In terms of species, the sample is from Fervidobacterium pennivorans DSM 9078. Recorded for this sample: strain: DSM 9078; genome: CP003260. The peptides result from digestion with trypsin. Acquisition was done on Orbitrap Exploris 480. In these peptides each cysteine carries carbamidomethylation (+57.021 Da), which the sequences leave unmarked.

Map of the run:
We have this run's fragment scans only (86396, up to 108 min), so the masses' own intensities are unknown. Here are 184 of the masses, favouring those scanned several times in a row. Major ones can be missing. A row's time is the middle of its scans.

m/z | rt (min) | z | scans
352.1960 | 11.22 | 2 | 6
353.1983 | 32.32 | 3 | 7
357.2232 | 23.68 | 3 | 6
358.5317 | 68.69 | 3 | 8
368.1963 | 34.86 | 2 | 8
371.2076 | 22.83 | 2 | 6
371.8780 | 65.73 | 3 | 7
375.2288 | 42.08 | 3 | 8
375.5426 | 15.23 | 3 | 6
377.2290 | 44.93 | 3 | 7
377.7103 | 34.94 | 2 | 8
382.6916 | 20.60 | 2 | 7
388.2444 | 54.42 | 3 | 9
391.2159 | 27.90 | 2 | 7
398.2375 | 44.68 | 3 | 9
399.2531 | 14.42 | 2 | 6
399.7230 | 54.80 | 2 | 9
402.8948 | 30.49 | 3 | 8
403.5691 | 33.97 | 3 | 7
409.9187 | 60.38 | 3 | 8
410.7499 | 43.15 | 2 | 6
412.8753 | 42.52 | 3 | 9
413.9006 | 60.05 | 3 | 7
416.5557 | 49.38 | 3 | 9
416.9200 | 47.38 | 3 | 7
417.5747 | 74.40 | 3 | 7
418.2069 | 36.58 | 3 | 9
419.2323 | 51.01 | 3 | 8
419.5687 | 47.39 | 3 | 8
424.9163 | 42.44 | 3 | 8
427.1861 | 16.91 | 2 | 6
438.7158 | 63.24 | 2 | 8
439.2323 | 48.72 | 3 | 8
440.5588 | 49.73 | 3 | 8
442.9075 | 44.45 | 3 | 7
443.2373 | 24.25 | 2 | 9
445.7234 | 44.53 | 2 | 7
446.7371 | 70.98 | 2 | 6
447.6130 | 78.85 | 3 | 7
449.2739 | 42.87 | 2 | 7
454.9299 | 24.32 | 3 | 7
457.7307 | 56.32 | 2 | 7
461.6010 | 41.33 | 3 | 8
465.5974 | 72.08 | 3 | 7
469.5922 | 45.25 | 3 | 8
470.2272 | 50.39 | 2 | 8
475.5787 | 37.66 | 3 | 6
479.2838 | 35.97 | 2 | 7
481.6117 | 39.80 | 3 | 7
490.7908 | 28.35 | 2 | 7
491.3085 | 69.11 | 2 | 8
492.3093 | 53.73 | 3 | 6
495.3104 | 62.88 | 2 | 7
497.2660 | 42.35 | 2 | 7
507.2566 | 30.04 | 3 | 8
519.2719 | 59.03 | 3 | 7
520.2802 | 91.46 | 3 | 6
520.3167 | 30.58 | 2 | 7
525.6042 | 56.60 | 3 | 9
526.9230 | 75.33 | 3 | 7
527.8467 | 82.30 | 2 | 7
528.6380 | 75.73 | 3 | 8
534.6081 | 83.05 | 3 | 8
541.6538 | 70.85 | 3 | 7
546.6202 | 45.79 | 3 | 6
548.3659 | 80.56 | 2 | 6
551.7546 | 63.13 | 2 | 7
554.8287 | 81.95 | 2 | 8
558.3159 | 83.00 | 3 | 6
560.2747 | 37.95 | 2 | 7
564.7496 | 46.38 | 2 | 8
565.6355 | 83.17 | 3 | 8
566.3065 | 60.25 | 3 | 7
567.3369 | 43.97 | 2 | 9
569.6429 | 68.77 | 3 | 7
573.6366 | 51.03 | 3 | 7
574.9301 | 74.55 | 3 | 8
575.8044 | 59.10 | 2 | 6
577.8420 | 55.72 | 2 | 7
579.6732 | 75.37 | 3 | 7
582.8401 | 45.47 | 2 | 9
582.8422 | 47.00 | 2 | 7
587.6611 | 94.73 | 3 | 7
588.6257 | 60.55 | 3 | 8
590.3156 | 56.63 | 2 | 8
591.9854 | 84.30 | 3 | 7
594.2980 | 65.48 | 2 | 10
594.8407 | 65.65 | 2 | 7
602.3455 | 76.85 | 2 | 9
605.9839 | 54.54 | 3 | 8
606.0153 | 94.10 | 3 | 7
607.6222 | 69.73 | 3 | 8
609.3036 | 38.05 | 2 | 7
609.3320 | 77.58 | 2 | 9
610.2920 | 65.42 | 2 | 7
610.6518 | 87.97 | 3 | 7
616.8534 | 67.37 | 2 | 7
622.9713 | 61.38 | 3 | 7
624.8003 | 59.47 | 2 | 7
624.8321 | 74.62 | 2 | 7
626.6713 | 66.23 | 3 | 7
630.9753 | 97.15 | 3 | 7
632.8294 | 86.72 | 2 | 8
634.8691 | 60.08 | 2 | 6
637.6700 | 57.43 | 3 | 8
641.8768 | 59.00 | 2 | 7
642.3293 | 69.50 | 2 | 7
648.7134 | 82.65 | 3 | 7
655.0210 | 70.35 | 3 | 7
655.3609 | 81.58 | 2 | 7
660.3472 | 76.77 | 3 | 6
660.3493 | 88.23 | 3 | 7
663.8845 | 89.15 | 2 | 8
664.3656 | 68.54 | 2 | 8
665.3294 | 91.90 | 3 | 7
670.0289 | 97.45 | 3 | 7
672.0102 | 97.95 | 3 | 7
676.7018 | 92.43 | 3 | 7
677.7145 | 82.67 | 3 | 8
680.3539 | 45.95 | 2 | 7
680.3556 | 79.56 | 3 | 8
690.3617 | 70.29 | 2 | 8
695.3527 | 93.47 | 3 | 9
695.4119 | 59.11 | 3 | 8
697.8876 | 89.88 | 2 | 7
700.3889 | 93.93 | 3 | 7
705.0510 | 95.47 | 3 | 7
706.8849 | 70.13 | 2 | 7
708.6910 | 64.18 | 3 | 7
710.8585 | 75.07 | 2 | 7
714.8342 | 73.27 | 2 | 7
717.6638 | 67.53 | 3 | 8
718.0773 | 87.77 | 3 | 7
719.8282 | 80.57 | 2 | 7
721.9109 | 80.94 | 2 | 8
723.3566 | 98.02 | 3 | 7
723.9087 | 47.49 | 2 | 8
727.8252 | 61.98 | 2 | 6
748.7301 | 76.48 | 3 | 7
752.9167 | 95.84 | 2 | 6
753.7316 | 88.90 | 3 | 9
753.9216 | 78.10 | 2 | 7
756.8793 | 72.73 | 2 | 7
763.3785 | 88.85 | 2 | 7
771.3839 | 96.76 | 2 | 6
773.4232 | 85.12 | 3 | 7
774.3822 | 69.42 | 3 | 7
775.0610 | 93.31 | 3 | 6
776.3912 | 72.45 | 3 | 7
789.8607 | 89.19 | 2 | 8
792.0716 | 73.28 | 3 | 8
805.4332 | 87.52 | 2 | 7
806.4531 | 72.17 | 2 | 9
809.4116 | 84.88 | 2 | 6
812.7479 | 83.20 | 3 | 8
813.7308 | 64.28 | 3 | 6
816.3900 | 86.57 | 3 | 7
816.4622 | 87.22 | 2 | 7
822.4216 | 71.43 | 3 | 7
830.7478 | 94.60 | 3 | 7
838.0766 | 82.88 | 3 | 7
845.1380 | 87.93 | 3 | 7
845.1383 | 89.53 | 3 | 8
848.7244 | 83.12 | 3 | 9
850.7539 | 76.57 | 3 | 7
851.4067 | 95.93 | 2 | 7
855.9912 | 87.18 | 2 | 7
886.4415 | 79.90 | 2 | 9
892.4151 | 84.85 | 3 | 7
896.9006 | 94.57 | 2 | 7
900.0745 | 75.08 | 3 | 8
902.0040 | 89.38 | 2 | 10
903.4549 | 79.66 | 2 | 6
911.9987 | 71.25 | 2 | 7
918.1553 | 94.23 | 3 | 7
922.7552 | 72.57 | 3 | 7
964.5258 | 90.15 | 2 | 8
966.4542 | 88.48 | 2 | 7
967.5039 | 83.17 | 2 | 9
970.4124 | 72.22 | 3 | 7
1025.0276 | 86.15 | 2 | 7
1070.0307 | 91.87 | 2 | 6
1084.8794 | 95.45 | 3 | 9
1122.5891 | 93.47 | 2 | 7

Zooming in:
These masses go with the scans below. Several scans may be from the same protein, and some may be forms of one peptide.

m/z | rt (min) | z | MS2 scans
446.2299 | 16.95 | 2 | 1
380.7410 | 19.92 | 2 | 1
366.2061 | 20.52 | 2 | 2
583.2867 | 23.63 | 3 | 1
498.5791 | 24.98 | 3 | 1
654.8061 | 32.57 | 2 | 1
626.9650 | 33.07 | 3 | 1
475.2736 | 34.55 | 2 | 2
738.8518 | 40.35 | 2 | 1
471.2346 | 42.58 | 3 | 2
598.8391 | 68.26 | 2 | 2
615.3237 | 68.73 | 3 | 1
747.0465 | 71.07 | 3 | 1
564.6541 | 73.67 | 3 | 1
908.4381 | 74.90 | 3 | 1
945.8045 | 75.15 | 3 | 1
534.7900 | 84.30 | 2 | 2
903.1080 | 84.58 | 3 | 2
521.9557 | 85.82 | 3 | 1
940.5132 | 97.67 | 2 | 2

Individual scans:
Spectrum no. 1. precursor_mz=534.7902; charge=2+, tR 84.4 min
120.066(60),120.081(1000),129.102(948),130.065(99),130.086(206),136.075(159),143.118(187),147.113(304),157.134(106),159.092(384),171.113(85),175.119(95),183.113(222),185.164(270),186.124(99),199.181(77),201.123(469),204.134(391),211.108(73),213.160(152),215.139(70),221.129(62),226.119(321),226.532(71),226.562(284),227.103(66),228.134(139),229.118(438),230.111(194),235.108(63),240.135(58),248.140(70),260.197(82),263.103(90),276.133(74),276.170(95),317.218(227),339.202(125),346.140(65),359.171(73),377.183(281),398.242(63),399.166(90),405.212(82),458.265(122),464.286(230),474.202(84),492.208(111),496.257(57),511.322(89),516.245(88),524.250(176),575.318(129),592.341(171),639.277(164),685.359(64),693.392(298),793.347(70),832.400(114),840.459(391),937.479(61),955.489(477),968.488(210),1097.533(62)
Possible identities:
#1 IDFTQFIGK: secure
Source protein: Glutamyl-tRNA(Gln) amidotransferase subunit A (gatA, H9UEJ7)
Identified fragments: 120.081 [imm F], 129.102 [y1-H2O], 955.489 [y8], 201.123 [a2], 229.118 [b2], 840.459 [y7], 204.134 [y2], 147.113 [y1], 693.392 [y6], 377.183 [internal FTQ], 464.286 [y4], 317.218 [y3], 130.086 [y1-NH3], 230.111 [internal TQ], 143.118 [internal IG-CO], 524.250 [internal FTQF], 592.341 [y5], 575.318 [y5-NH3], 492.208 [internal DFTQ], 186.124 [y2-H2O], 263.103 [internal DF], 171.113 [internal IG], 276.133 [internal QF], 359.171 [internal FTQ-H2O], 211.108 [b2-H2O], 248.140 [internal QF-CO], 235.108 [internal DF-CO], 937.479 [y8-H2O]

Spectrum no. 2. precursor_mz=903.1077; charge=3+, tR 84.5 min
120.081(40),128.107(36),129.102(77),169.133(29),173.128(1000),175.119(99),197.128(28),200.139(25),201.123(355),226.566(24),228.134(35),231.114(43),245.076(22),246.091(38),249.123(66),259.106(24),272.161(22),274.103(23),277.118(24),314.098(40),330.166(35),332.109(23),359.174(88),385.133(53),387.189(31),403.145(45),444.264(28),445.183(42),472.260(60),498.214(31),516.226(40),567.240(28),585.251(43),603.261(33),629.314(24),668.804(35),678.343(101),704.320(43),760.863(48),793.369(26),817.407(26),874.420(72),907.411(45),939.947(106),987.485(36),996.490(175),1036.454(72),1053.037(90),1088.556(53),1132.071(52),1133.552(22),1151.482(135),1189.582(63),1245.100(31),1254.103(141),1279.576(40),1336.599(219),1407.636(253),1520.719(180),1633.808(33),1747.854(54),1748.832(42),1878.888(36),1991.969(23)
Possible identities:
#1 TVEDSAILMNIIAGKDENDSTTVDR: secure
Source protein: Glutamyl-tRNA(Gln) amidotransferase subunit A (gatA, H9UEJ7)
Identified fragments: 173.128 [a2], 201.123 [b2], 1407.636 [y13], 1336.599 [y12], 1520.719 [y14], 996.490 [y18 2+], 1254.103 [y23 2+], 1151.482 [y10], 939.947 [y17 2+], 678.343 [y6], 175.119 [y1], 1053.037 [y19 2+], 359.174 [internal LMN], 874.420 [y16 2+], 1036.454 [y9], 1189.582 [y22 2+], 472.260 [internal ILMN], 1747.854 [y16], 1088.556 [y20 2+], 1132.071 [y21 2+], 760.863 [y14 2+], 403.145 [internal EDSA], 907.411 [y8], 704.320 [y13 2+], 585.251 [b6-H2O], 1279.576 [y11], 314.098 [internal EDS-H2O], 246.091 [internal MN], 1878.888 [y17], 987.485 [y18-H2O 2+], 330.166 [b3], 228.134 [internal NI], 668.804 [y12 2+], 603.261 [b6], 1633.808 [y15], 387.189 [internal DSAI], 1245.100 [y23-H2O 2+], 567.240 [y10-H2O 2+], 793.369 [y7], 817.407 [y15 2+], 200.139 [internal NI-CO], 274.103 [internal DSA], 1991.969 [y18], 332.109 [internal EDS], 272.161 [internal SAI], 245.076 [internal ED]

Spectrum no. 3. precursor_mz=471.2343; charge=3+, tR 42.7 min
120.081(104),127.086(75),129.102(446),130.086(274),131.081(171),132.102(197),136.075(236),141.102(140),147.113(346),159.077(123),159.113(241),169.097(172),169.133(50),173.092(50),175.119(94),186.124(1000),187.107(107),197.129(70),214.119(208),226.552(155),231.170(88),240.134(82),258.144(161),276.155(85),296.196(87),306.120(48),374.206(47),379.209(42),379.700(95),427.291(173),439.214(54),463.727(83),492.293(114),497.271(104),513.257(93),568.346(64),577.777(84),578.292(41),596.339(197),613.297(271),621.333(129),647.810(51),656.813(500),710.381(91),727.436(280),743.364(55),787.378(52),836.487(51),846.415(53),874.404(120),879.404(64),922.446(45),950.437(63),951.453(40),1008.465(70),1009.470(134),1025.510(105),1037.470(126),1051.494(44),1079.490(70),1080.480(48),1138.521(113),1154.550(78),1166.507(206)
Possible identities:
#1 VSAEGLREMYEK: secure
Source protein: Glutamyl-tRNA(Gln) amidotransferase subunit A (gatA, H9UEJ7)
Identified fragments: 656.813 [y11 2+], 129.102 [y1-H2O], 147.113 [y1], 130.086 [y1-NH3], 613.297 [y10 2+], 159.113 [a2], 136.075 [imm Y], 169.097 [b2-H2O], 258.144 [b3], 187.107 [b2], 1025.510 [y8], 513.257 [y8 2+], 276.155 [y2], 577.777 [y9 2+], 240.134 [b3-H2O], 1154.550 [y9], 439.214 [y3], 647.810 [y11-H2O 2+], 951.453 [y7-NH3]

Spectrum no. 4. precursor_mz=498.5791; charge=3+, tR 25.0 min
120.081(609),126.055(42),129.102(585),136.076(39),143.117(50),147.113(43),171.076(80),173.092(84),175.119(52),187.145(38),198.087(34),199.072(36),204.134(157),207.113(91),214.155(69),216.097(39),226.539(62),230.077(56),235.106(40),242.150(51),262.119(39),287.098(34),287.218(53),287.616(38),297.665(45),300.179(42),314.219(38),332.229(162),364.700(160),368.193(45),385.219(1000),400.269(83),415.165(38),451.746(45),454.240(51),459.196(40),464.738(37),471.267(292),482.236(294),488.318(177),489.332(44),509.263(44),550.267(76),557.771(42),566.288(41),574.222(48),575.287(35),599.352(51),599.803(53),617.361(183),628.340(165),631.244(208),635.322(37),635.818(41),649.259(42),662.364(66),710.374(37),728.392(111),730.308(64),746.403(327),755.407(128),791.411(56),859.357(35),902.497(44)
Possible identities:
#1 QSFNDGVEEGVKGK: secure
Source protein: Glutamyl-tRNA(Gln) amidotransferase subunit A (gatA, H9UEJ7)
Identified fragments: 120.081 [imm F], 129.102 [y1-H2O], 746.403 [y7], 631.244 [b6-H2O], 617.361 [y6], 488.318 [y5], 332.229 [y3], 364.700 [y7-H2O 2+], 204.134 [y2], 728.392 [y7-H2O], 207.113 [internal SF-CO], 730.308 [b7-H2O], 230.077 [internal ND], 599.352 [y6-H2O], 574.222 [b5-H2O], 451.746 [y9 2+], 902.497 [y9], 509.263 [y10 2+], 147.113 [y1], 557.771 [y11-NH3 2+], 649.259 [b6], 300.179 [y6-H2O 2+], 566.288 [y11 2+], 235.106 [internal SF], 459.196 [b4-H2O], 262.119 [internal FN], 216.097 [b2], 314.219 [y3-H2O], 199.072 [b2-NH3], 859.357 [b8-H2O], 198.087 [b2-H2O], 287.098 [internal NDG]

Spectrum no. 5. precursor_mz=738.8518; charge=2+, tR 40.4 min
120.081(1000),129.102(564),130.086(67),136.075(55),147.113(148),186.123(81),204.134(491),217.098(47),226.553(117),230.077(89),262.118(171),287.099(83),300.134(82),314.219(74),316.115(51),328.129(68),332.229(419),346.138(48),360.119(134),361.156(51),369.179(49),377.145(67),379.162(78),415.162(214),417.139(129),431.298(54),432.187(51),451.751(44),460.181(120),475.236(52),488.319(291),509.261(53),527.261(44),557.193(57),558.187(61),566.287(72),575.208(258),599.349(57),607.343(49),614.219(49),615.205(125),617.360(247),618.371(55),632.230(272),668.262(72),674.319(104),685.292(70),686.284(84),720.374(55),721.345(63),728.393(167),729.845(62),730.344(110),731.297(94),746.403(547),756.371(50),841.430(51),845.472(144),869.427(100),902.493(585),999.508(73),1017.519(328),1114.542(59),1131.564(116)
Relative to scan 4, this peptide measures about 17.03 Da lighter. The peaks in common include scan 4's y3, y5, y6, y7, y9, y9 2+, y10 2+ and y11 2+. Shifted by that mass: that scan's b6 to 632.230.
Possible identities:
#1 [Gln->pyro-Glu]-QSFNDGVEEGVKGK: secure
Source protein: Glutamyl-tRNA(Gln) amidotransferase subunit A (gatA, H9UEJ7)
Identified fragments: 120.081 [imm F], 902.493 [y9], 129.102 [y1-H2O], 746.403 [y7], 204.134 [y2], 332.229 [y3], 1017.519 [y10], 488.319 [y5], 632.230 [b6], 575.208 [b5], 617.360 [y6], 262.118 [internal FN], 728.393 [y7-H2O], 147.113 [y1], 845.472 [y8], 615.205 [b6-NH3], 460.181 [b4], 1131.564 [y11], 730.344 [precursor-NH3 2+], 731.297 [b7], 230.077 [internal ND], 287.099 [internal NDG], 186.123 [y2-H2O], 314.219 [y3-H2O], 999.508 [y10-H2O], 566.287 [y11 2+], 328.129 [b3-H2O], 377.145 [internal FND], 130.086 [y1-NH3], 729.845 [precursor-H2O 2+], 558.187 [b5-NH3], 1114.542 [y11-NH3], 557.193 [b5-H2O], 599.349 [y6-H2O], 431.298 [y4], 509.261 [y10 2+], 432.187 [a4], 316.115 [internal EEG], 614.219 [b6-H2O], 346.138 [b3], 451.751 [y9 2+]

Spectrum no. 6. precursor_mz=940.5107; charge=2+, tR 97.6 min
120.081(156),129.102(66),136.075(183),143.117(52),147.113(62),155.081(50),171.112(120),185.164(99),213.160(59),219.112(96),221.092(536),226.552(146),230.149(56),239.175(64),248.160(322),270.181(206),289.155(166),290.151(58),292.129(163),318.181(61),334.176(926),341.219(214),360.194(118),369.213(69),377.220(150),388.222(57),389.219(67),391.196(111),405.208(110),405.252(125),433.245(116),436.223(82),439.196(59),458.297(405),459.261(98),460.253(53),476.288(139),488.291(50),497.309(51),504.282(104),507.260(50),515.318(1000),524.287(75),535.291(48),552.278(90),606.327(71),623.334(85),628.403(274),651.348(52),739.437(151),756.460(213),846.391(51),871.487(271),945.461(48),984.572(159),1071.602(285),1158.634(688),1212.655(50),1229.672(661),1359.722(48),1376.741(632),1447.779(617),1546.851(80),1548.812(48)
Possible identities:
#1 YGLVAFASSLDQIGPITK: secure
Source protein: Glutamyl-tRNA(Gln) amidotransferase subunit A (gatA, H9UEJ7)
Identified fragments: 515.318 [y5], 334.176 [b3], 1158.634 [y11], 1229.672 [y12], 1376.741 [y13], 1447.779 [y14], 221.092 [b2], 458.297 [y4], 248.160 [y2], 1071.602 [y10], 628.403 [y6], 871.487 [y8], 341.219 [internal GLVA], 756.460 [y7], 270.181 [internal GLV], 136.075 [imm Y], 984.572 [y9], 120.081 [imm F], 739.437 [y7-NH3], 476.288 [a5], 405.252 [a4], 171.112 [internal GL], 433.245 [b4], 504.282 [b5], 185.164 [internal LV-CO], 219.112 [internal AF], 1546.851 [y15], 369.213 [internal GPIT], 389.219 [internal VAFA], 129.102 [y1-H2O], 147.113 [y1], 318.181 [internal VAF], 213.160 [internal LV], 290.151 [internal AFA], 230.149 [y2-H2O], 651.348 [b6], 143.117 [internal GL-CO], 497.309 [y5-H2O], 1212.655 [y12-NH3], 155.081 [internal GP], 1359.722 [y13-NH3]

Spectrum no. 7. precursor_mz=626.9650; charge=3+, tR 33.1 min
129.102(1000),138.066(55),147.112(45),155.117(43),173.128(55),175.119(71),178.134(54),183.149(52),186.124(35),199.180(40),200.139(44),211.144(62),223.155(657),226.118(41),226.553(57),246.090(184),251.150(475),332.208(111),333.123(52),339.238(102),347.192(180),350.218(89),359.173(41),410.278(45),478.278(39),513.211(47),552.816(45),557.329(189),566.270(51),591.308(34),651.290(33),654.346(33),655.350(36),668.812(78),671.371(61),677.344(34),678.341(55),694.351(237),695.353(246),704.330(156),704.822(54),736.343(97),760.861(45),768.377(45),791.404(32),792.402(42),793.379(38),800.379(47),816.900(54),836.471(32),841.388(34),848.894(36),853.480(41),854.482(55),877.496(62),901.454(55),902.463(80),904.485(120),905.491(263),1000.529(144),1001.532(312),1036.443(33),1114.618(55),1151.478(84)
Against scan 2, this peptide measures about 828.43 Da lighter. Shared peaks include that scan's y1, y6, y9, y10, y13 2+ and y14 2+.
Possible identities:
#1 MNIIAGKDENDSTTVDR: probable
Source protein: Glutamyl-tRNA(Gln) amidotransferase subunit A (gatA, H9UEJ7)
Identified fragments: 246.090 [b2], 704.330 [y13 2+], 1151.478 [y10], 175.119 [y1], 678.341 [y6], 760.861 [y14 2+], 359.173 [b3], 591.308 [y5], 1036.443 [y9]

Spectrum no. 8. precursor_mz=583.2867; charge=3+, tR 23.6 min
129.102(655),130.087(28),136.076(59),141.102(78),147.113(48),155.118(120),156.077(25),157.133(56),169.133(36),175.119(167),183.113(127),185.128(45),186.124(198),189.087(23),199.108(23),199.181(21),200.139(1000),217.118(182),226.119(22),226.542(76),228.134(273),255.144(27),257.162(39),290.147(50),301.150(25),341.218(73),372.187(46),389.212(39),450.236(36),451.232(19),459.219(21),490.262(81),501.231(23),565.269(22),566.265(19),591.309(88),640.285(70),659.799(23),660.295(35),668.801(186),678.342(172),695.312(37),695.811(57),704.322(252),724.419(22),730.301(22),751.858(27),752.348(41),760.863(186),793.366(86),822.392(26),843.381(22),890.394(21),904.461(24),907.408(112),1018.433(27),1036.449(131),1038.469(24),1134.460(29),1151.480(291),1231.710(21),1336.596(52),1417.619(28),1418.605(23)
Relative to scan 7, the neutral mass is about 131.03 Da lighter. The peaks in common include scan 7's y1, y5, y6, y9, y10, y13 2+ and y14 2+. Moved by the same mass: that scan's b3 to 228.134 (b2 here).
Possible identities:
#1 NIIAGKDENDSTTVDR: secure
Source protein: Glutamyl-tRNA(Gln) amidotransferase subunit A (gatA, H9UEJ7)
Identified fragments: 200.139 [a2], 1151.480 [y10], 228.134 [b2], 704.322 [y13 2+], 186.124 [internal GK], 668.801 [y12 2+], 760.863 [y14 2+], 678.342 [y6], 175.119 [y1], 1036.449 [y9], 907.408 [y8], 591.309 [y5], 793.366 [y7], 490.262 [y4], 341.218 [b3], 640.285 [y11 2+], 695.811 [y13-NH3 2+], 157.133 [internal IA-CO], 1336.596 [y12], 290.147 [y2], 372.187 [y3-NH3], 185.128 [internal IA], 752.348 [y14-NH3 2+], 257.162 [internal AGK], 389.212 [y3], 695.312 [y13-H2O 2+], 660.295 [y12-NH3 2+], 1134.460 [y10-NH3], 751.858 [y14-H2O 2+], 1018.433 [y9-H2O], 301.150 [internal GKD], 189.087 [internal ST], 659.799 [y12-H2O 2+]

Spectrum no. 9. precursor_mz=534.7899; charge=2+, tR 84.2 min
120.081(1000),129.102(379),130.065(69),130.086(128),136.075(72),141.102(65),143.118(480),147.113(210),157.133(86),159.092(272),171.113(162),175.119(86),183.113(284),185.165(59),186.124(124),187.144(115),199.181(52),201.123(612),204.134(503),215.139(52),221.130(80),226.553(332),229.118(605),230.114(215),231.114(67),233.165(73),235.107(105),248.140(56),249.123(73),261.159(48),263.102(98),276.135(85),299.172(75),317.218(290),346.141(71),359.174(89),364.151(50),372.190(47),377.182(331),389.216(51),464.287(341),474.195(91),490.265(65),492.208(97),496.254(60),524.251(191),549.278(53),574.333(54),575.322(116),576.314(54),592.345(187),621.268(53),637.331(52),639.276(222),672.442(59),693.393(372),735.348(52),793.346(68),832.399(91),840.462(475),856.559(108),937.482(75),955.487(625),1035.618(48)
Same precursor as scan 1 and at about the same time. The peaks in common include that scan's y1, y2, y3, y4, y5, y6, y7 and y8.
Possible identities:
#1 IDFTQFIGK: secure
Source protein: Glutamyl-tRNA(Gln) amidotransferase subunit A (gatA, H9UEJ7)
Identified fragments: 120.081 [imm F], 955.487 [y8], 201.123 [a2], 229.118 [b2], 204.134 [y2], 143.118 [internal IG-CO], 840.462 [y7], 129.102 [y1-H2O], 693.393 [y6], 464.287 [y4], 377.182 [internal FTQ], 317.218 [y3], 230.114 [internal TQ], 147.113 [y1], 524.251 [internal FTQF], 592.345 [y5], 171.113 [internal IG], 130.086 [y1-NH3], 186.124 [y2-H2O], 575.322 [y5-NH3], 235.107 [internal DF-CO], 263.102 [internal DF], 492.208 [internal DFTQ], 359.174 [internal FTQ-H2O], 276.135 [internal QF], 221.130 [internal FT-CO], 937.482 [y8-H2O], 249.123 [internal FT], 233.165 [internal FI-CO], 346.141 [internal DFT-H2O], 231.114 [internal FT-H2O], 490.265 [internal TQFI], 248.140 [internal QF-CO], 389.216 [internal QFI], 364.151 [internal DFT], 261.159 [internal FI]

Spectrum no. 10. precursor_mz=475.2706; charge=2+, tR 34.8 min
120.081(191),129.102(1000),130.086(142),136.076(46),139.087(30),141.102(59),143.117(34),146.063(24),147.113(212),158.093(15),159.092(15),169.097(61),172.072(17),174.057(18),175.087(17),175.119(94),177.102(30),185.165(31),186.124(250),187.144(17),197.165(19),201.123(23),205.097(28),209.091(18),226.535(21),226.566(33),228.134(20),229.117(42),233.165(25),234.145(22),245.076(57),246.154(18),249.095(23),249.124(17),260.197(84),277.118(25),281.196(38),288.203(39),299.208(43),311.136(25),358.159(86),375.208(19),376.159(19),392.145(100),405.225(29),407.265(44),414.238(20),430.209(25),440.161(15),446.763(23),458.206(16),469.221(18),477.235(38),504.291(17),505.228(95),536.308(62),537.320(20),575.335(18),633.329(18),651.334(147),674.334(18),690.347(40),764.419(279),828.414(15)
Possible identities:
#1 GKIDEFIK: secure
Source protein: Glutamyl-tRNA(Gln) amidotransferase subunit A (gatA, H9UEJ7)
Identified fragments: 129.102 [y1-H2O], 764.419 [y6], 186.124 [b2], 147.113 [y1], 120.081 [imm F], 651.334 [y5], 130.086 [y1-NH3], 392.145 [internal DEF], 505.228 [internal IDEF], 358.159 [internal IDE], 260.197 [y2], 536.308 [y4], 169.097 [b2-NH3], 245.076 [internal DE], 407.265 [y3], 299.208 [b3], 229.117 [internal ID], 690.347 [b6], 281.196 [b3-H2O], 277.118 [internal EF], 201.123 [internal ID-CO], 446.763 [y7 2+], 414.238 [b4], 633.329 [y5-H2O], 249.124 [internal EF-CO]

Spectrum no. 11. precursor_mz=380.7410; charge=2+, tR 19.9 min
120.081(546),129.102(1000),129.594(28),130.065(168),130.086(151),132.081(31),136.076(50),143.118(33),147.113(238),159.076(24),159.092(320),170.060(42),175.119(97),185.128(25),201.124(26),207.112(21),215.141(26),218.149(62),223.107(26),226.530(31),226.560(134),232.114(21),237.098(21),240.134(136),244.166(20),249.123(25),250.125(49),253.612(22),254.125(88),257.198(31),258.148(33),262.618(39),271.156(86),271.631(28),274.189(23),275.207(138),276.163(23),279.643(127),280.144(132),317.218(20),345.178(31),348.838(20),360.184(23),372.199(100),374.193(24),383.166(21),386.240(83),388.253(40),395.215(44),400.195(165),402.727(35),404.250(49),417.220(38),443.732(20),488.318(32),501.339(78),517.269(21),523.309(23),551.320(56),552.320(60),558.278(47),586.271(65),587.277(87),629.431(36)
Possible identities:
#1 MKIAVAK: probable
Source protein: Glutamyl-tRNA(Gln) amidotransferase subunit A (gatA, H9UEJ7)
Identified fragments: 129.102 [y1-H2O], 147.113 [y1], 130.086 [y1-NH3], 501.339 [y5], 218.149 [y2], 388.253 [y4], 629.431 [y6], 201.124 [y2-NH3], 317.218 [y3]
Apparently also in the isolation window: NREWFEKK/3 at m/z 379.53, with 275.207 [y2], 400.195 [b3], 404.250 [y3], 551.320 [y4], 586.271 [b4]

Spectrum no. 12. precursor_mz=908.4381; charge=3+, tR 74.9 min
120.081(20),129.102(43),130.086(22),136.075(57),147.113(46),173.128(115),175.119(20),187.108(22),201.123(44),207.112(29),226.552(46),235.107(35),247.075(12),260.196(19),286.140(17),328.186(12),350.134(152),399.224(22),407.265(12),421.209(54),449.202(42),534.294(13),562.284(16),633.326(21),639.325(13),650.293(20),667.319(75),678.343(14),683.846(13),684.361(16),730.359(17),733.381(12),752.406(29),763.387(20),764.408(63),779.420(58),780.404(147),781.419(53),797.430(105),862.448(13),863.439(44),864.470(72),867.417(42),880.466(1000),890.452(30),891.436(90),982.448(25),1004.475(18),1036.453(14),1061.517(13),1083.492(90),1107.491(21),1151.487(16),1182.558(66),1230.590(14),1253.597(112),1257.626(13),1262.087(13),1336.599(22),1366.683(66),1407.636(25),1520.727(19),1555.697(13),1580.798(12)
Relative to scan 2, the neutral mass is about 15.99 Da heavier. Shared peaks include scan 2's b2, y1, y6, y9, y10, y12, y13 and y14. Moved by the same mass, divided by the ion's charge: that scan's y18 2+ to 1004.475, y23 2+ to 1262.087.
Possible identities:
#1 TVEDSAILM[Oxidation]NIIAGKDENDSTTVDR: probable
Source protein: Glutamyl-tRNA(Gln) amidotransferase subunit A (gatA, H9UEJ7)
Identified fragments: 173.128 [a2], 1253.597 [y23-NH3 2+], 201.123 [b2], 1407.636 [y13], 1336.599 [y12], 175.119 [y1], 1520.727 [y14], 1004.475 [y18 2+], 1151.487 [y10], 1036.453 [y9], 678.343 [y6], 1262.087 [y23 2+]
Apparently also in the isolation window: YADVLAVTDHCYFLK/2 at m/z 907.94, with 147.113 [y1], 235.107 [b2], 260.196 [y2], 350.134 [b3], 407.265 [y3], 449.202 [b4], 562.284 [b5], 633.326 [b6], 730.359 [y5], 867.417 [y6], 982.448 [y7], 1083.492 [y8], 1182.558 [y9], 1366.683 [y11], 1555.697 [b13]

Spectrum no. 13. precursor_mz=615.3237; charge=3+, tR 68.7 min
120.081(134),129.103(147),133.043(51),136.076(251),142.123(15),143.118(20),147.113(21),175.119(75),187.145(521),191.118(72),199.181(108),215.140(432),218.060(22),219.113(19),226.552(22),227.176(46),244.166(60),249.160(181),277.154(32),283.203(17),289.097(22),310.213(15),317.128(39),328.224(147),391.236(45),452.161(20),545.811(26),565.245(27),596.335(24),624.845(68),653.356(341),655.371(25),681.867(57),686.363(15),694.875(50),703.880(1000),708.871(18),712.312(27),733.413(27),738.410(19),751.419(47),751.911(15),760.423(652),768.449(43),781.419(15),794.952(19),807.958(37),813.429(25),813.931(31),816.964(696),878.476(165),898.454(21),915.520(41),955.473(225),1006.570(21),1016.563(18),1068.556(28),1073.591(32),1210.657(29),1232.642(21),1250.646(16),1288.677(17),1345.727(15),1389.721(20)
Possible identities:
#1 AFCGVVGFKPSYGLVSR: favoured
Source protein: Glutamyl-tRNA(Gln) amidotransferase subunit A (gatA, H9UEJ7), if the peptide is right
Identified fragments: 136.076 [imm Y], 878.476 [y8], 120.081 [imm F], 175.119 [y1], 191.118 [a2], 133.043 [imm C(cam)], 813.931 [y15 2+ 13C], 1210.657 [y11], 733.413 [y14 2+], 813.429 [y15 2+], 655.371 [y12 2+], 1006.570 [y9], 219.113 [b2], 781.419 [y7]

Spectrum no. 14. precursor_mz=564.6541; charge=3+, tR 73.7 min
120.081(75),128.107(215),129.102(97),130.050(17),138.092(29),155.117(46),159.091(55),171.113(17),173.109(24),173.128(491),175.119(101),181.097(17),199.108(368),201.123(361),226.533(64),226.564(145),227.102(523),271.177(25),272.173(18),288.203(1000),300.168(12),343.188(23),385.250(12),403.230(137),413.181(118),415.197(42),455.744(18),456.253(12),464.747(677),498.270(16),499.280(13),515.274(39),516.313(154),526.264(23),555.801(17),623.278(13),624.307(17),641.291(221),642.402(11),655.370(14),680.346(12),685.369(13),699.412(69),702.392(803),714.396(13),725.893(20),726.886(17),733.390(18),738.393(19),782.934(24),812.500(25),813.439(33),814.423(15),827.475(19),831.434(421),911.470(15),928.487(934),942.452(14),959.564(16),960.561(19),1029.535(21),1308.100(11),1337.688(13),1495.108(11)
Possible identities:
#1 KIDFTQFIGKELPR: probable
Source protein: Glutamyl-tRNA(Gln) amidotransferase subunit A (gatA, H9UEJ7)
Identified fragments: 702.392 [b12-NH3 2+], 175.119 [y1], 120.081 [imm F], 699.412 [y6], 812.500 [y7], 725.893 [y12 2+], 960.561 [y8 13C], 272.173 [y2], 733.390 [b6], 959.564 [y8], 385.250 [y3], 642.402 [y5]
Apparently also in the isolation window: VTPEWLDIR/2 at m/z 564.81, with 201.123 [b2], 288.203 [y2], 403.230 [y3], 516.313 [y4], 831.434 [y6], 928.487 [y7], 1029.535 [y8]

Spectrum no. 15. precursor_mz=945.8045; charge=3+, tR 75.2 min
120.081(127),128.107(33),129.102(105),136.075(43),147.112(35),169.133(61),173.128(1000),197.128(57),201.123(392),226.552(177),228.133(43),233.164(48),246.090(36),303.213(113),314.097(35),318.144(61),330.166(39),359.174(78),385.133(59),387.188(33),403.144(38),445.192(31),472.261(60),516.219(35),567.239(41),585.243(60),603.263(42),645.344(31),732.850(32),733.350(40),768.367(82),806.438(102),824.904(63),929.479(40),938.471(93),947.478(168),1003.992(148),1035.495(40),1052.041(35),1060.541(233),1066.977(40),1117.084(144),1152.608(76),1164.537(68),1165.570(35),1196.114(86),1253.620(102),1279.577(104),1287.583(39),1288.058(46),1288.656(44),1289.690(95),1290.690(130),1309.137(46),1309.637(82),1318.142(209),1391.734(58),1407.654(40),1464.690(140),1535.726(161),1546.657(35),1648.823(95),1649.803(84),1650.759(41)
Against scan 2, this peptide measures about 128.09 Da heavier. Recurring here: that scan's b2, b3 and b6. Shifted by that mass: that scan's y1 to 303.213 (y2 here), y6 to 806.438 (y7 here), y8 to 1035.495 (y9 here), y9 to 1164.537 (y10 here), y10 to 1279.577 (y11 here).
Possible identities:
#1 TVEDSAILMNIIAGKDENDSTTVDRK: secure
Source protein: Glutamyl-tRNA(Gln) amidotransferase subunit A (gatA, H9UEJ7)
Identified fragments: 173.128 [a2], 201.123 [b2], 1060.541 [y19 2+], 1318.142 [y24 2+], 1535.726 [y14], 1003.992 [y18 2+], 1117.084 [y20 2+], 1464.690 [y13], 303.213 [y2], 129.102 [y1-H2O], 1279.577 [y11], 1253.620 [y23 2+], 806.438 [y7], 1648.823 [y15], 938.471 [y17 2+], 1196.114 [y22 2+], 1309.637 [y24-NH3 2+], 768.367 [y14 2+], 359.174 [internal LMN], 1152.608 [y21 2+], 1164.537 [y10], 824.904 [y15 2+], 472.261 [internal ILMN], 585.243 [b6-H2O], 1309.137 [y24-H2O 2+], 228.133 [internal NI], 603.263 [b6], 929.479 [y17-H2O 2+], 1407.654 [y12], 1035.495 [y9], 733.350 [y13 2+ 13C], 330.166 [b3], 403.144 [internal EDSA], 246.090 [internal MN], 147.112 [y1], 387.188 [internal DSAI], 732.850 [y13 2+], 445.192 [b4]

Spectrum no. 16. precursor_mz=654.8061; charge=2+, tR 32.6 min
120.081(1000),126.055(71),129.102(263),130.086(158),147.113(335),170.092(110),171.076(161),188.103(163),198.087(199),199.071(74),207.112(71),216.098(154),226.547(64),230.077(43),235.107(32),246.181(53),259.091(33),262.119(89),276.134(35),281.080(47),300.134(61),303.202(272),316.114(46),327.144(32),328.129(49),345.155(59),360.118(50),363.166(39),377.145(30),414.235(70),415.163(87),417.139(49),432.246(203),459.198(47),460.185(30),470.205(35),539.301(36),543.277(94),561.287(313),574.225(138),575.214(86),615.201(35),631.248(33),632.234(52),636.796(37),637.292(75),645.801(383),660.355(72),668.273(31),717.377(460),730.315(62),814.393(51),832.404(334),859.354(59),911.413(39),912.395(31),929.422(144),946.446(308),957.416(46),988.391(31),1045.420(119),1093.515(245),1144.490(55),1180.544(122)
Compared with scan 4, the neutral mass is about 185.12 Da lighter. Shared peaks include that scan's b2 and y1. Moved by the same mass: that scan's y5 to 303.202 (y3 here), y6 to 432.246 (y4 here), y7 to 561.287 (y5 here), y9 to 717.377 (y7 here).
Possible identities:
#1 QSFNDGVEEGVK: secure
Source protein: Glutamyl-tRNA(Gln) amidotransferase subunit A (gatA, H9UEJ7)
Identified fragments: 120.081 [imm F], 717.377 [y7], 645.801 [precursor-H2O 2+], 147.113 [y1], 832.404 [y8], 561.287 [y5], 946.446 [y9], 303.202 [y3], 129.102 [y1-H2O], 1093.515 [y10], 432.246 [y4], 198.087 [b2-H2O], 188.103 [a2], 130.086 [y1-NH3], 216.098 [b2], 929.422 [y9-NH3], 574.225 [b5-H2O], 1180.544 [y11], 1045.420 [b10-H2O], 543.277 [y5-H2O], 262.119 [internal FN], 575.214 [b5-NH3], 199.071 [b2-NH3], 660.355 [y6], 207.112 [internal SF-CO], 414.235 [y4-H2O], 730.315 [b7-H2O], 345.155 [b3-H2O], 859.354 [b8-H2O], 1144.490 [b11-H2O], 246.181 [y2], 632.234 [b6-NH3], 814.393 [y8-H2O], 459.198 [b4-H2O], 316.114 [internal EEG], 230.077 [internal ND], 363.166 [b3], 631.248 [b6-H2O], 259.091 [internal EE], 235.107 [internal SF], 988.391 [b9-H2O], 460.185 [b4-NH3], 377.145 [internal FND]

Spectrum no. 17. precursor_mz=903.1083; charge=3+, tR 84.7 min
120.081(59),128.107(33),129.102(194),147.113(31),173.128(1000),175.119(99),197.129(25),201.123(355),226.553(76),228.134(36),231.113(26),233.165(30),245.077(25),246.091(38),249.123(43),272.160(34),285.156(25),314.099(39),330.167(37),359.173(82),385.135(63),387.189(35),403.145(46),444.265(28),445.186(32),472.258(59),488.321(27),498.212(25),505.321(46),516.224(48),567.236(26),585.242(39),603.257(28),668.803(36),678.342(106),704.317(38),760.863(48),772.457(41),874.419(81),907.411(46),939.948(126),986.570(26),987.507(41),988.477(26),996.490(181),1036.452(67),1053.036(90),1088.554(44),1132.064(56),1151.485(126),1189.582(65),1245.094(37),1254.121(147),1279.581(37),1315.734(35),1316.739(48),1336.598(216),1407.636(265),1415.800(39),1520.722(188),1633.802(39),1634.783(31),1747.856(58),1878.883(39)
The same precursor as scan 2 and at about the same time. The peaks in common include that scan's y16 2+, y17, y17 2+, y18 2+, y19 2+, y20 2+, y21 2+ and y22 2+.
Possible identities:
#1 TVEDSAILMNIIAGKDENDSTTVDR: secure
Source protein: Glutamyl-tRNA(Gln) amidotransferase subunit A (gatA, H9UEJ7)
Identified fragments: 173.128 [a2], 201.123 [b2], 1407.636 [y13], 1336.598 [y12], 1520.722 [y14], 996.490 [y18 2+], 1151.485 [y10], 939.948 [y17 2+], 678.342 [y6], 175.119 [y1], 1053.036 [y19 2+], 359.173 [internal LMN], 874.419 [y16 2+], 1036.452 [y9], 1189.582 [y22 2+], 472.258 [y4-H2O], 1747.856 [y16], 1132.064 [y21 2+], 760.863 [y14 2+], 403.145 [internal EDSA], 907.411 [y8], 1088.554 [y20 2+], 1878.883 [y17], 1633.802 [y15], 246.091 [internal MN], 704.317 [y13 2+], 330.167 [b3], 1279.581 [y11], 1245.094 [y23-H2O 2+], 228.134 [internal NI], 668.803 [y12 2+], 387.189 [internal DSAI], 272.160 [internal SAI], 603.257 [b6], 567.236 [y10-H2O 2+], 245.077 [internal ED]

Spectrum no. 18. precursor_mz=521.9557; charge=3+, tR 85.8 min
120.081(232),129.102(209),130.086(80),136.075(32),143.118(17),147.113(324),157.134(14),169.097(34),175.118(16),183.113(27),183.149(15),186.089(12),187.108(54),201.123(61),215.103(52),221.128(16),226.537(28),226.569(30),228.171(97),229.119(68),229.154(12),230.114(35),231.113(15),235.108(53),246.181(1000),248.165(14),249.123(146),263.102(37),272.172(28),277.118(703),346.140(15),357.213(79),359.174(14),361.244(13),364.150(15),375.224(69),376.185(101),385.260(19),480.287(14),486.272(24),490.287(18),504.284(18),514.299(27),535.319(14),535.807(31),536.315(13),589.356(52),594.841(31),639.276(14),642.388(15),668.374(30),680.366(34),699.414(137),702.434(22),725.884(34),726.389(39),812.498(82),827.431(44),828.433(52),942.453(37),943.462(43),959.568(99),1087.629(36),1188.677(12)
Compared with scan 14, the neutral mass is about 128.10 Da lighter. The peaks in common include scan 14's y1, y2, y3, y5, y6, y7, y8 and y12 2+.
Possible identities:
#1 IDFTQFIGKELPR: secure
Source protein: Glutamyl-tRNA(Gln) amidotransferase subunit A (gatA, H9UEJ7)
Identified fragments: 120.081 [imm F], 699.414 [y6], 376.185 [b3], 959.568 [y8], 812.498 [y7], 229.119 [b2], 201.123 [a2], 726.389 [y12 2+ 13C], 1087.629 [y9], 725.884 [y12 2+], 594.841 [y10 2+], 535.807 [y9-NH3 2+], 668.374 [y11 2+], 272.172 [y2], 514.299 [y4], 385.260 [y3], 175.118 [y1], 642.388 [y5], 346.140 [internal DFT-H2O], 364.150 [internal DFT], 480.287 [y8 2+], 1188.677 [y10]

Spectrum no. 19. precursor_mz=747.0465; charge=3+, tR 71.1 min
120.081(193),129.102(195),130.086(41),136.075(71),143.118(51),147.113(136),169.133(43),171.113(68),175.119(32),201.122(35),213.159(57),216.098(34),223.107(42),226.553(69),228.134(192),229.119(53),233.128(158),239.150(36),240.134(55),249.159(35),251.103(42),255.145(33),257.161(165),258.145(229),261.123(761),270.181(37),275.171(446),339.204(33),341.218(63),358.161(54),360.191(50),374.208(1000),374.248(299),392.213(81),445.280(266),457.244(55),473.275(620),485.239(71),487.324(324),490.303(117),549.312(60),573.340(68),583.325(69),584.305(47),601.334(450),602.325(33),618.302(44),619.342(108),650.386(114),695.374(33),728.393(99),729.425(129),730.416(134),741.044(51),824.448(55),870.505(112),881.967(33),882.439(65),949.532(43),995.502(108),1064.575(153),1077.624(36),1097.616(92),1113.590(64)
Against scan 4, this peptide measures about 745.40 Da heavier. Shared peaks include that scan's b2 and y1. Shifted by that mass, divided by the ion's charge: scan 4's y2 to 949.532 (y8 here), y3 to 1077.624 (y9 here), y9 2+ to 824.448 (y15 2+ here), y10 2+ to 881.967 (y16 2+ here).
Possible identities:
#1 QSFNDGVEEGVKGKIDEFIK: probable
Source protein: Glutamyl-tRNA(Gln) amidotransferase subunit A (gatA, H9UEJ7)
Identified fragments: 129.102 [y1-H2O], 120.081 [imm F], 147.113 [y1], 824.448 [y15 2+], 741.044 [precursor-H2O 3+], 949.532 [y8], 130.086 [y1-NH3], 1077.624 [y9], 216.098 [b2], 881.967 [y16 2+]

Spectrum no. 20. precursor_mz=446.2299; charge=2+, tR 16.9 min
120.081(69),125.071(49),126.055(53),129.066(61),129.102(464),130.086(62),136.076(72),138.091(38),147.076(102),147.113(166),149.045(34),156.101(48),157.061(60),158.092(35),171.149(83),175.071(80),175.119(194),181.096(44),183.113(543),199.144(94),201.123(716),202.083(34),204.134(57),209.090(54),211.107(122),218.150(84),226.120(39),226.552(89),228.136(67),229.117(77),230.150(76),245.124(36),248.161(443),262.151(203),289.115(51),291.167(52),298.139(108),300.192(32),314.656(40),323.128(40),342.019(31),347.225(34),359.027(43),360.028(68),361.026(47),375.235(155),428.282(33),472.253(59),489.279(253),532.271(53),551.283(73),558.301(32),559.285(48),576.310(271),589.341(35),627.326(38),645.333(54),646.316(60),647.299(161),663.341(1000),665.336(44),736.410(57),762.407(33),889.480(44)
Possible identities:
#1 EVSSNLSR: secure
Source protein: Glutamyl-tRNA(Gln) amidotransferase subunit A (gatA, H9UEJ7)
Identified fragments: 663.341 [y6], 201.123 [a2], 576.310 [y5], 489.279 [y4], 262.151 [y2], 175.119 [y1], 375.235 [y3], 211.107 [b2-H2O], 298.139 [b3-H2O], 147.076 [internal SS-CO], 175.071 [internal SS], 229.117 [b2], 228.136 [internal NL], 157.061 [internal SS-H2O], 646.316 [y6-NH3], 472.253 [y4-NH3], 645.333 [y6-H2O], 289.115 [internal SSN], 559.285 [y5-NH3], 245.124 [y2-NH3], 158.092 [y1-NH3], 202.083 [internal SN], 762.407 [y7], 558.301 [y5-H2O]

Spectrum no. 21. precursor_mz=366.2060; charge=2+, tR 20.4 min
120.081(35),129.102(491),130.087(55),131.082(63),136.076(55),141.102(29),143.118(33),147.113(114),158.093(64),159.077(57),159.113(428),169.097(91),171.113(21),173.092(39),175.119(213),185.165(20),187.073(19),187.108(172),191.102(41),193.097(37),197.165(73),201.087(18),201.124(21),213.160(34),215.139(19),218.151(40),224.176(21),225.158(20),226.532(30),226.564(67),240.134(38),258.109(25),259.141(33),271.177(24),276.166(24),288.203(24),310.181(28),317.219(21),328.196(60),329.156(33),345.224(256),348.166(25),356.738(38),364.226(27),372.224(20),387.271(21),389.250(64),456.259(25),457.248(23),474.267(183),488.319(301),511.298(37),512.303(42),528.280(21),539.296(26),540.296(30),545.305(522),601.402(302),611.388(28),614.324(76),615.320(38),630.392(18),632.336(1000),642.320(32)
Compared with scan 3, the neutral mass is about 680.28 Da lighter. Recurring here: scan 3's b2. Shifted by that mass: that scan's y8 to 345.224 (y3 here), y9 to 474.267 (y4 here).
Possible identities:
#1 VSAEGLR: secure
Source protein: Glutamyl-tRNA(Gln) amidotransferase subunit A (gatA, H9UEJ7)
Identified fragments: 632.336 [y6], 545.305 [y5], 159.113 [a2], 345.224 [y3], 175.119 [y1], 474.267 [y4], 187.108 [b2], 169.097 [b2-H2O], 614.324 [y6-H2O], 158.093 [y1-NH3], 131.082 [internal SA-CO], 328.196 [y3-NH3], 159.077 [internal SA], 173.092 [internal AE-CO], 240.134 [b3-H2O], 143.118 [internal GL-CO], 456.259 [y4-H2O], 258.109 [internal AEG], 271.177 [y2-NH3], 288.203 [y2], 528.280 [y5-NH3], 171.113 [internal GL], 187.073 [internal EG], 201.087 [internal AE]

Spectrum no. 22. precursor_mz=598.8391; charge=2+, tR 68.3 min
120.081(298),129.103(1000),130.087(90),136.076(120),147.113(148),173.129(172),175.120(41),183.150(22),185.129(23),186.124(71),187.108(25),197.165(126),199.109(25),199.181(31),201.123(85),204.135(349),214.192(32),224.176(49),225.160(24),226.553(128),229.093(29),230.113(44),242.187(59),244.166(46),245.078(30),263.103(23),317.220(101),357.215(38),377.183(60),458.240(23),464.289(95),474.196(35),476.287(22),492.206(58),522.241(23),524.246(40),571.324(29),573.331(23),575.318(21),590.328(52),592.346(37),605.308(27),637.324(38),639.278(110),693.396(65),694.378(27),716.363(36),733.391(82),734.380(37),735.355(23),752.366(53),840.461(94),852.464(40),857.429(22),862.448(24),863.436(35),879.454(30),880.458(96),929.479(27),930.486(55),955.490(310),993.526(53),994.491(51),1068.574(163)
Compared with scan 1, this peptide measures about 128.10 Da heavier. The peaks in common include that scan's y1, y2, y3, y4, y5, y6, y7 and y8. Shifted by that mass: scan 1's b2 to 357.215 (b3 here).
Possible identities:
#1 KIDFTQFIGK: secure
Source protein: Glutamyl-tRNA(Gln) amidotransferase subunit A (gatA, H9UEJ7)
Identified fragments: 129.103 [y1-H2O], 204.135 [y2], 955.490 [y8], 120.081 [imm F], 1068.574 [y9], 147.113 [y1], 317.220 [y3], 880.458 [b7], 464.289 [y4], 840.461 [y7], 130.087 [y1-NH3], 733.391 [b6], 186.124 [y2-H2O], 693.396 [y6], 377.183 [internal FTQ], 242.187 [b2], 590.328 [precursor-NH3 2+], 224.176 [b2-H2O], 230.113 [internal TQ], 852.464 [a7], 357.215 [b3], 592.346 [y5], 716.363 [b6-NH3], 863.436 [b7-NH3], 214.192 [a2], 187.108 [y2-NH3], 862.448 [b7-H2O], 225.160 [b2-NH3], 263.103 [internal DF], 575.318 [y5-NH3]

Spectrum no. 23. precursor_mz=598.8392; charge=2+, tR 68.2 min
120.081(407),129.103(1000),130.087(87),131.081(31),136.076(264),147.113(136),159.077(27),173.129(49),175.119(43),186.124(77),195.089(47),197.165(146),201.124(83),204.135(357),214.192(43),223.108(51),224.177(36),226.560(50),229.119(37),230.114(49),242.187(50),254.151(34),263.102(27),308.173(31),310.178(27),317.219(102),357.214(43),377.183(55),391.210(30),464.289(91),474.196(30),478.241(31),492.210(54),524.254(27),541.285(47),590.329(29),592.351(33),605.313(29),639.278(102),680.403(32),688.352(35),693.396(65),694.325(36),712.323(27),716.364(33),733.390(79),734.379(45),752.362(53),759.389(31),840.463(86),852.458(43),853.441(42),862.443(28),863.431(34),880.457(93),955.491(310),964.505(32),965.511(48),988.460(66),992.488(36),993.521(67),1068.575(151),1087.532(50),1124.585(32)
Same precursor as scan 22 and at about the same time. The peaks in common include scan 22's y2, y3, y4, y5, y6, y7, y8 and y9.
Possible identities:
#1 KIDFTQFIGK: secure
Source protein: Glutamyl-tRNA(Gln) amidotransferase subunit A (gatA, H9UEJ7)
Identified fragments: 129.103 [y1-H2O], 120.081 [imm F], 204.135 [y2], 955.491 [y8], 1068.575 [y9], 147.113 [y1], 317.219 [y3], 880.457 [b7], 464.289 [y4], 130.087 [y1-NH3], 840.463 [y7], 201.124 [internal ID-CO], 733.390 [b6], 186.124 [y2-H2O], 693.396 [y6], 377.183 [internal FTQ], 492.210 [internal DFTQ], 242.187 [b2], 230.114 [internal TQ], 852.458 [a7], 357.214 [b3], 214.192 [a2], 229.119 [internal ID], 224.177 [b2-H2O], 863.431 [b7-NH3], 716.364 [b6-NH3], 592.351 [y5], 590.329 [precursor-NH3 2+], 862.443 [b7-H2O], 263.102 [internal DF], 524.254 [internal FTQF]

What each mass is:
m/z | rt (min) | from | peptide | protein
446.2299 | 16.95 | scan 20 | EVSSNLSR | gatA
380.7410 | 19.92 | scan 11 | MKIAVAK | gatA
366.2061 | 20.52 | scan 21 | VSAEGLR | gatA
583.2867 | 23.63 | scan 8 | NIIAGKDENDSTTVDR | gatA
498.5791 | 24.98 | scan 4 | QSFNDGVEEGVKGK | gatA
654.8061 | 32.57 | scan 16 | QSFNDGVEEGVK | gatA
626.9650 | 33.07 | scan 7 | MNIIAGKDENDSTTVDR | gatA
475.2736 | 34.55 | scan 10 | GKIDEFIK | gatA
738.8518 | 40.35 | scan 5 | [Gln->pyro-Glu]-QSFNDGVEEGVKGK | gatA
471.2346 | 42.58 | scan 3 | VSAEGLREMYEK | gatA
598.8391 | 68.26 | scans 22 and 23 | KIDFTQFIGK | gatA
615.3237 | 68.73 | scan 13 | AFCGVVGFKPSYGLVSR (uncertain) | gatA, if the peptide is right
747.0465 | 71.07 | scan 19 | QSFNDGVEEGVKGKIDEFIK | gatA
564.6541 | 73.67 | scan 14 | KIDFTQFIGKELPR | gatA
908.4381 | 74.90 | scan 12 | TVEDSAILM[Oxidation]NIIAGKDENDSTTVDR | gatA
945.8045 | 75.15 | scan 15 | TVEDSAILMNIIAGKDENDSTTVDRK | gatA
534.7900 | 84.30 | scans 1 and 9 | IDFTQFIGK | gatA
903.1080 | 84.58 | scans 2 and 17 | TVEDSAILMNIIAGKDENDSTTVDR | gatA
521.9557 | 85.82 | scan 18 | IDFTQFIGKELPR | gatA
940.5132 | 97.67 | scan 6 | YGLVAFASSLDQIGPITK | gatA

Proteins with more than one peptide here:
- Scans 1, 2, 3, 4, 5, 6, 7, 8, 9, 10, 11, 12, 14, 15, 16, 17, 18, 19, 20, 21, 22 and 23: 17 peptides of Glutamyl-tRNA(Gln) amidotransferase subunit A (gatA, H9UEJ7). These scans cover residues 187-270, 301-308 and 318-329 of its 464 residues. Scan 13 may belong here too.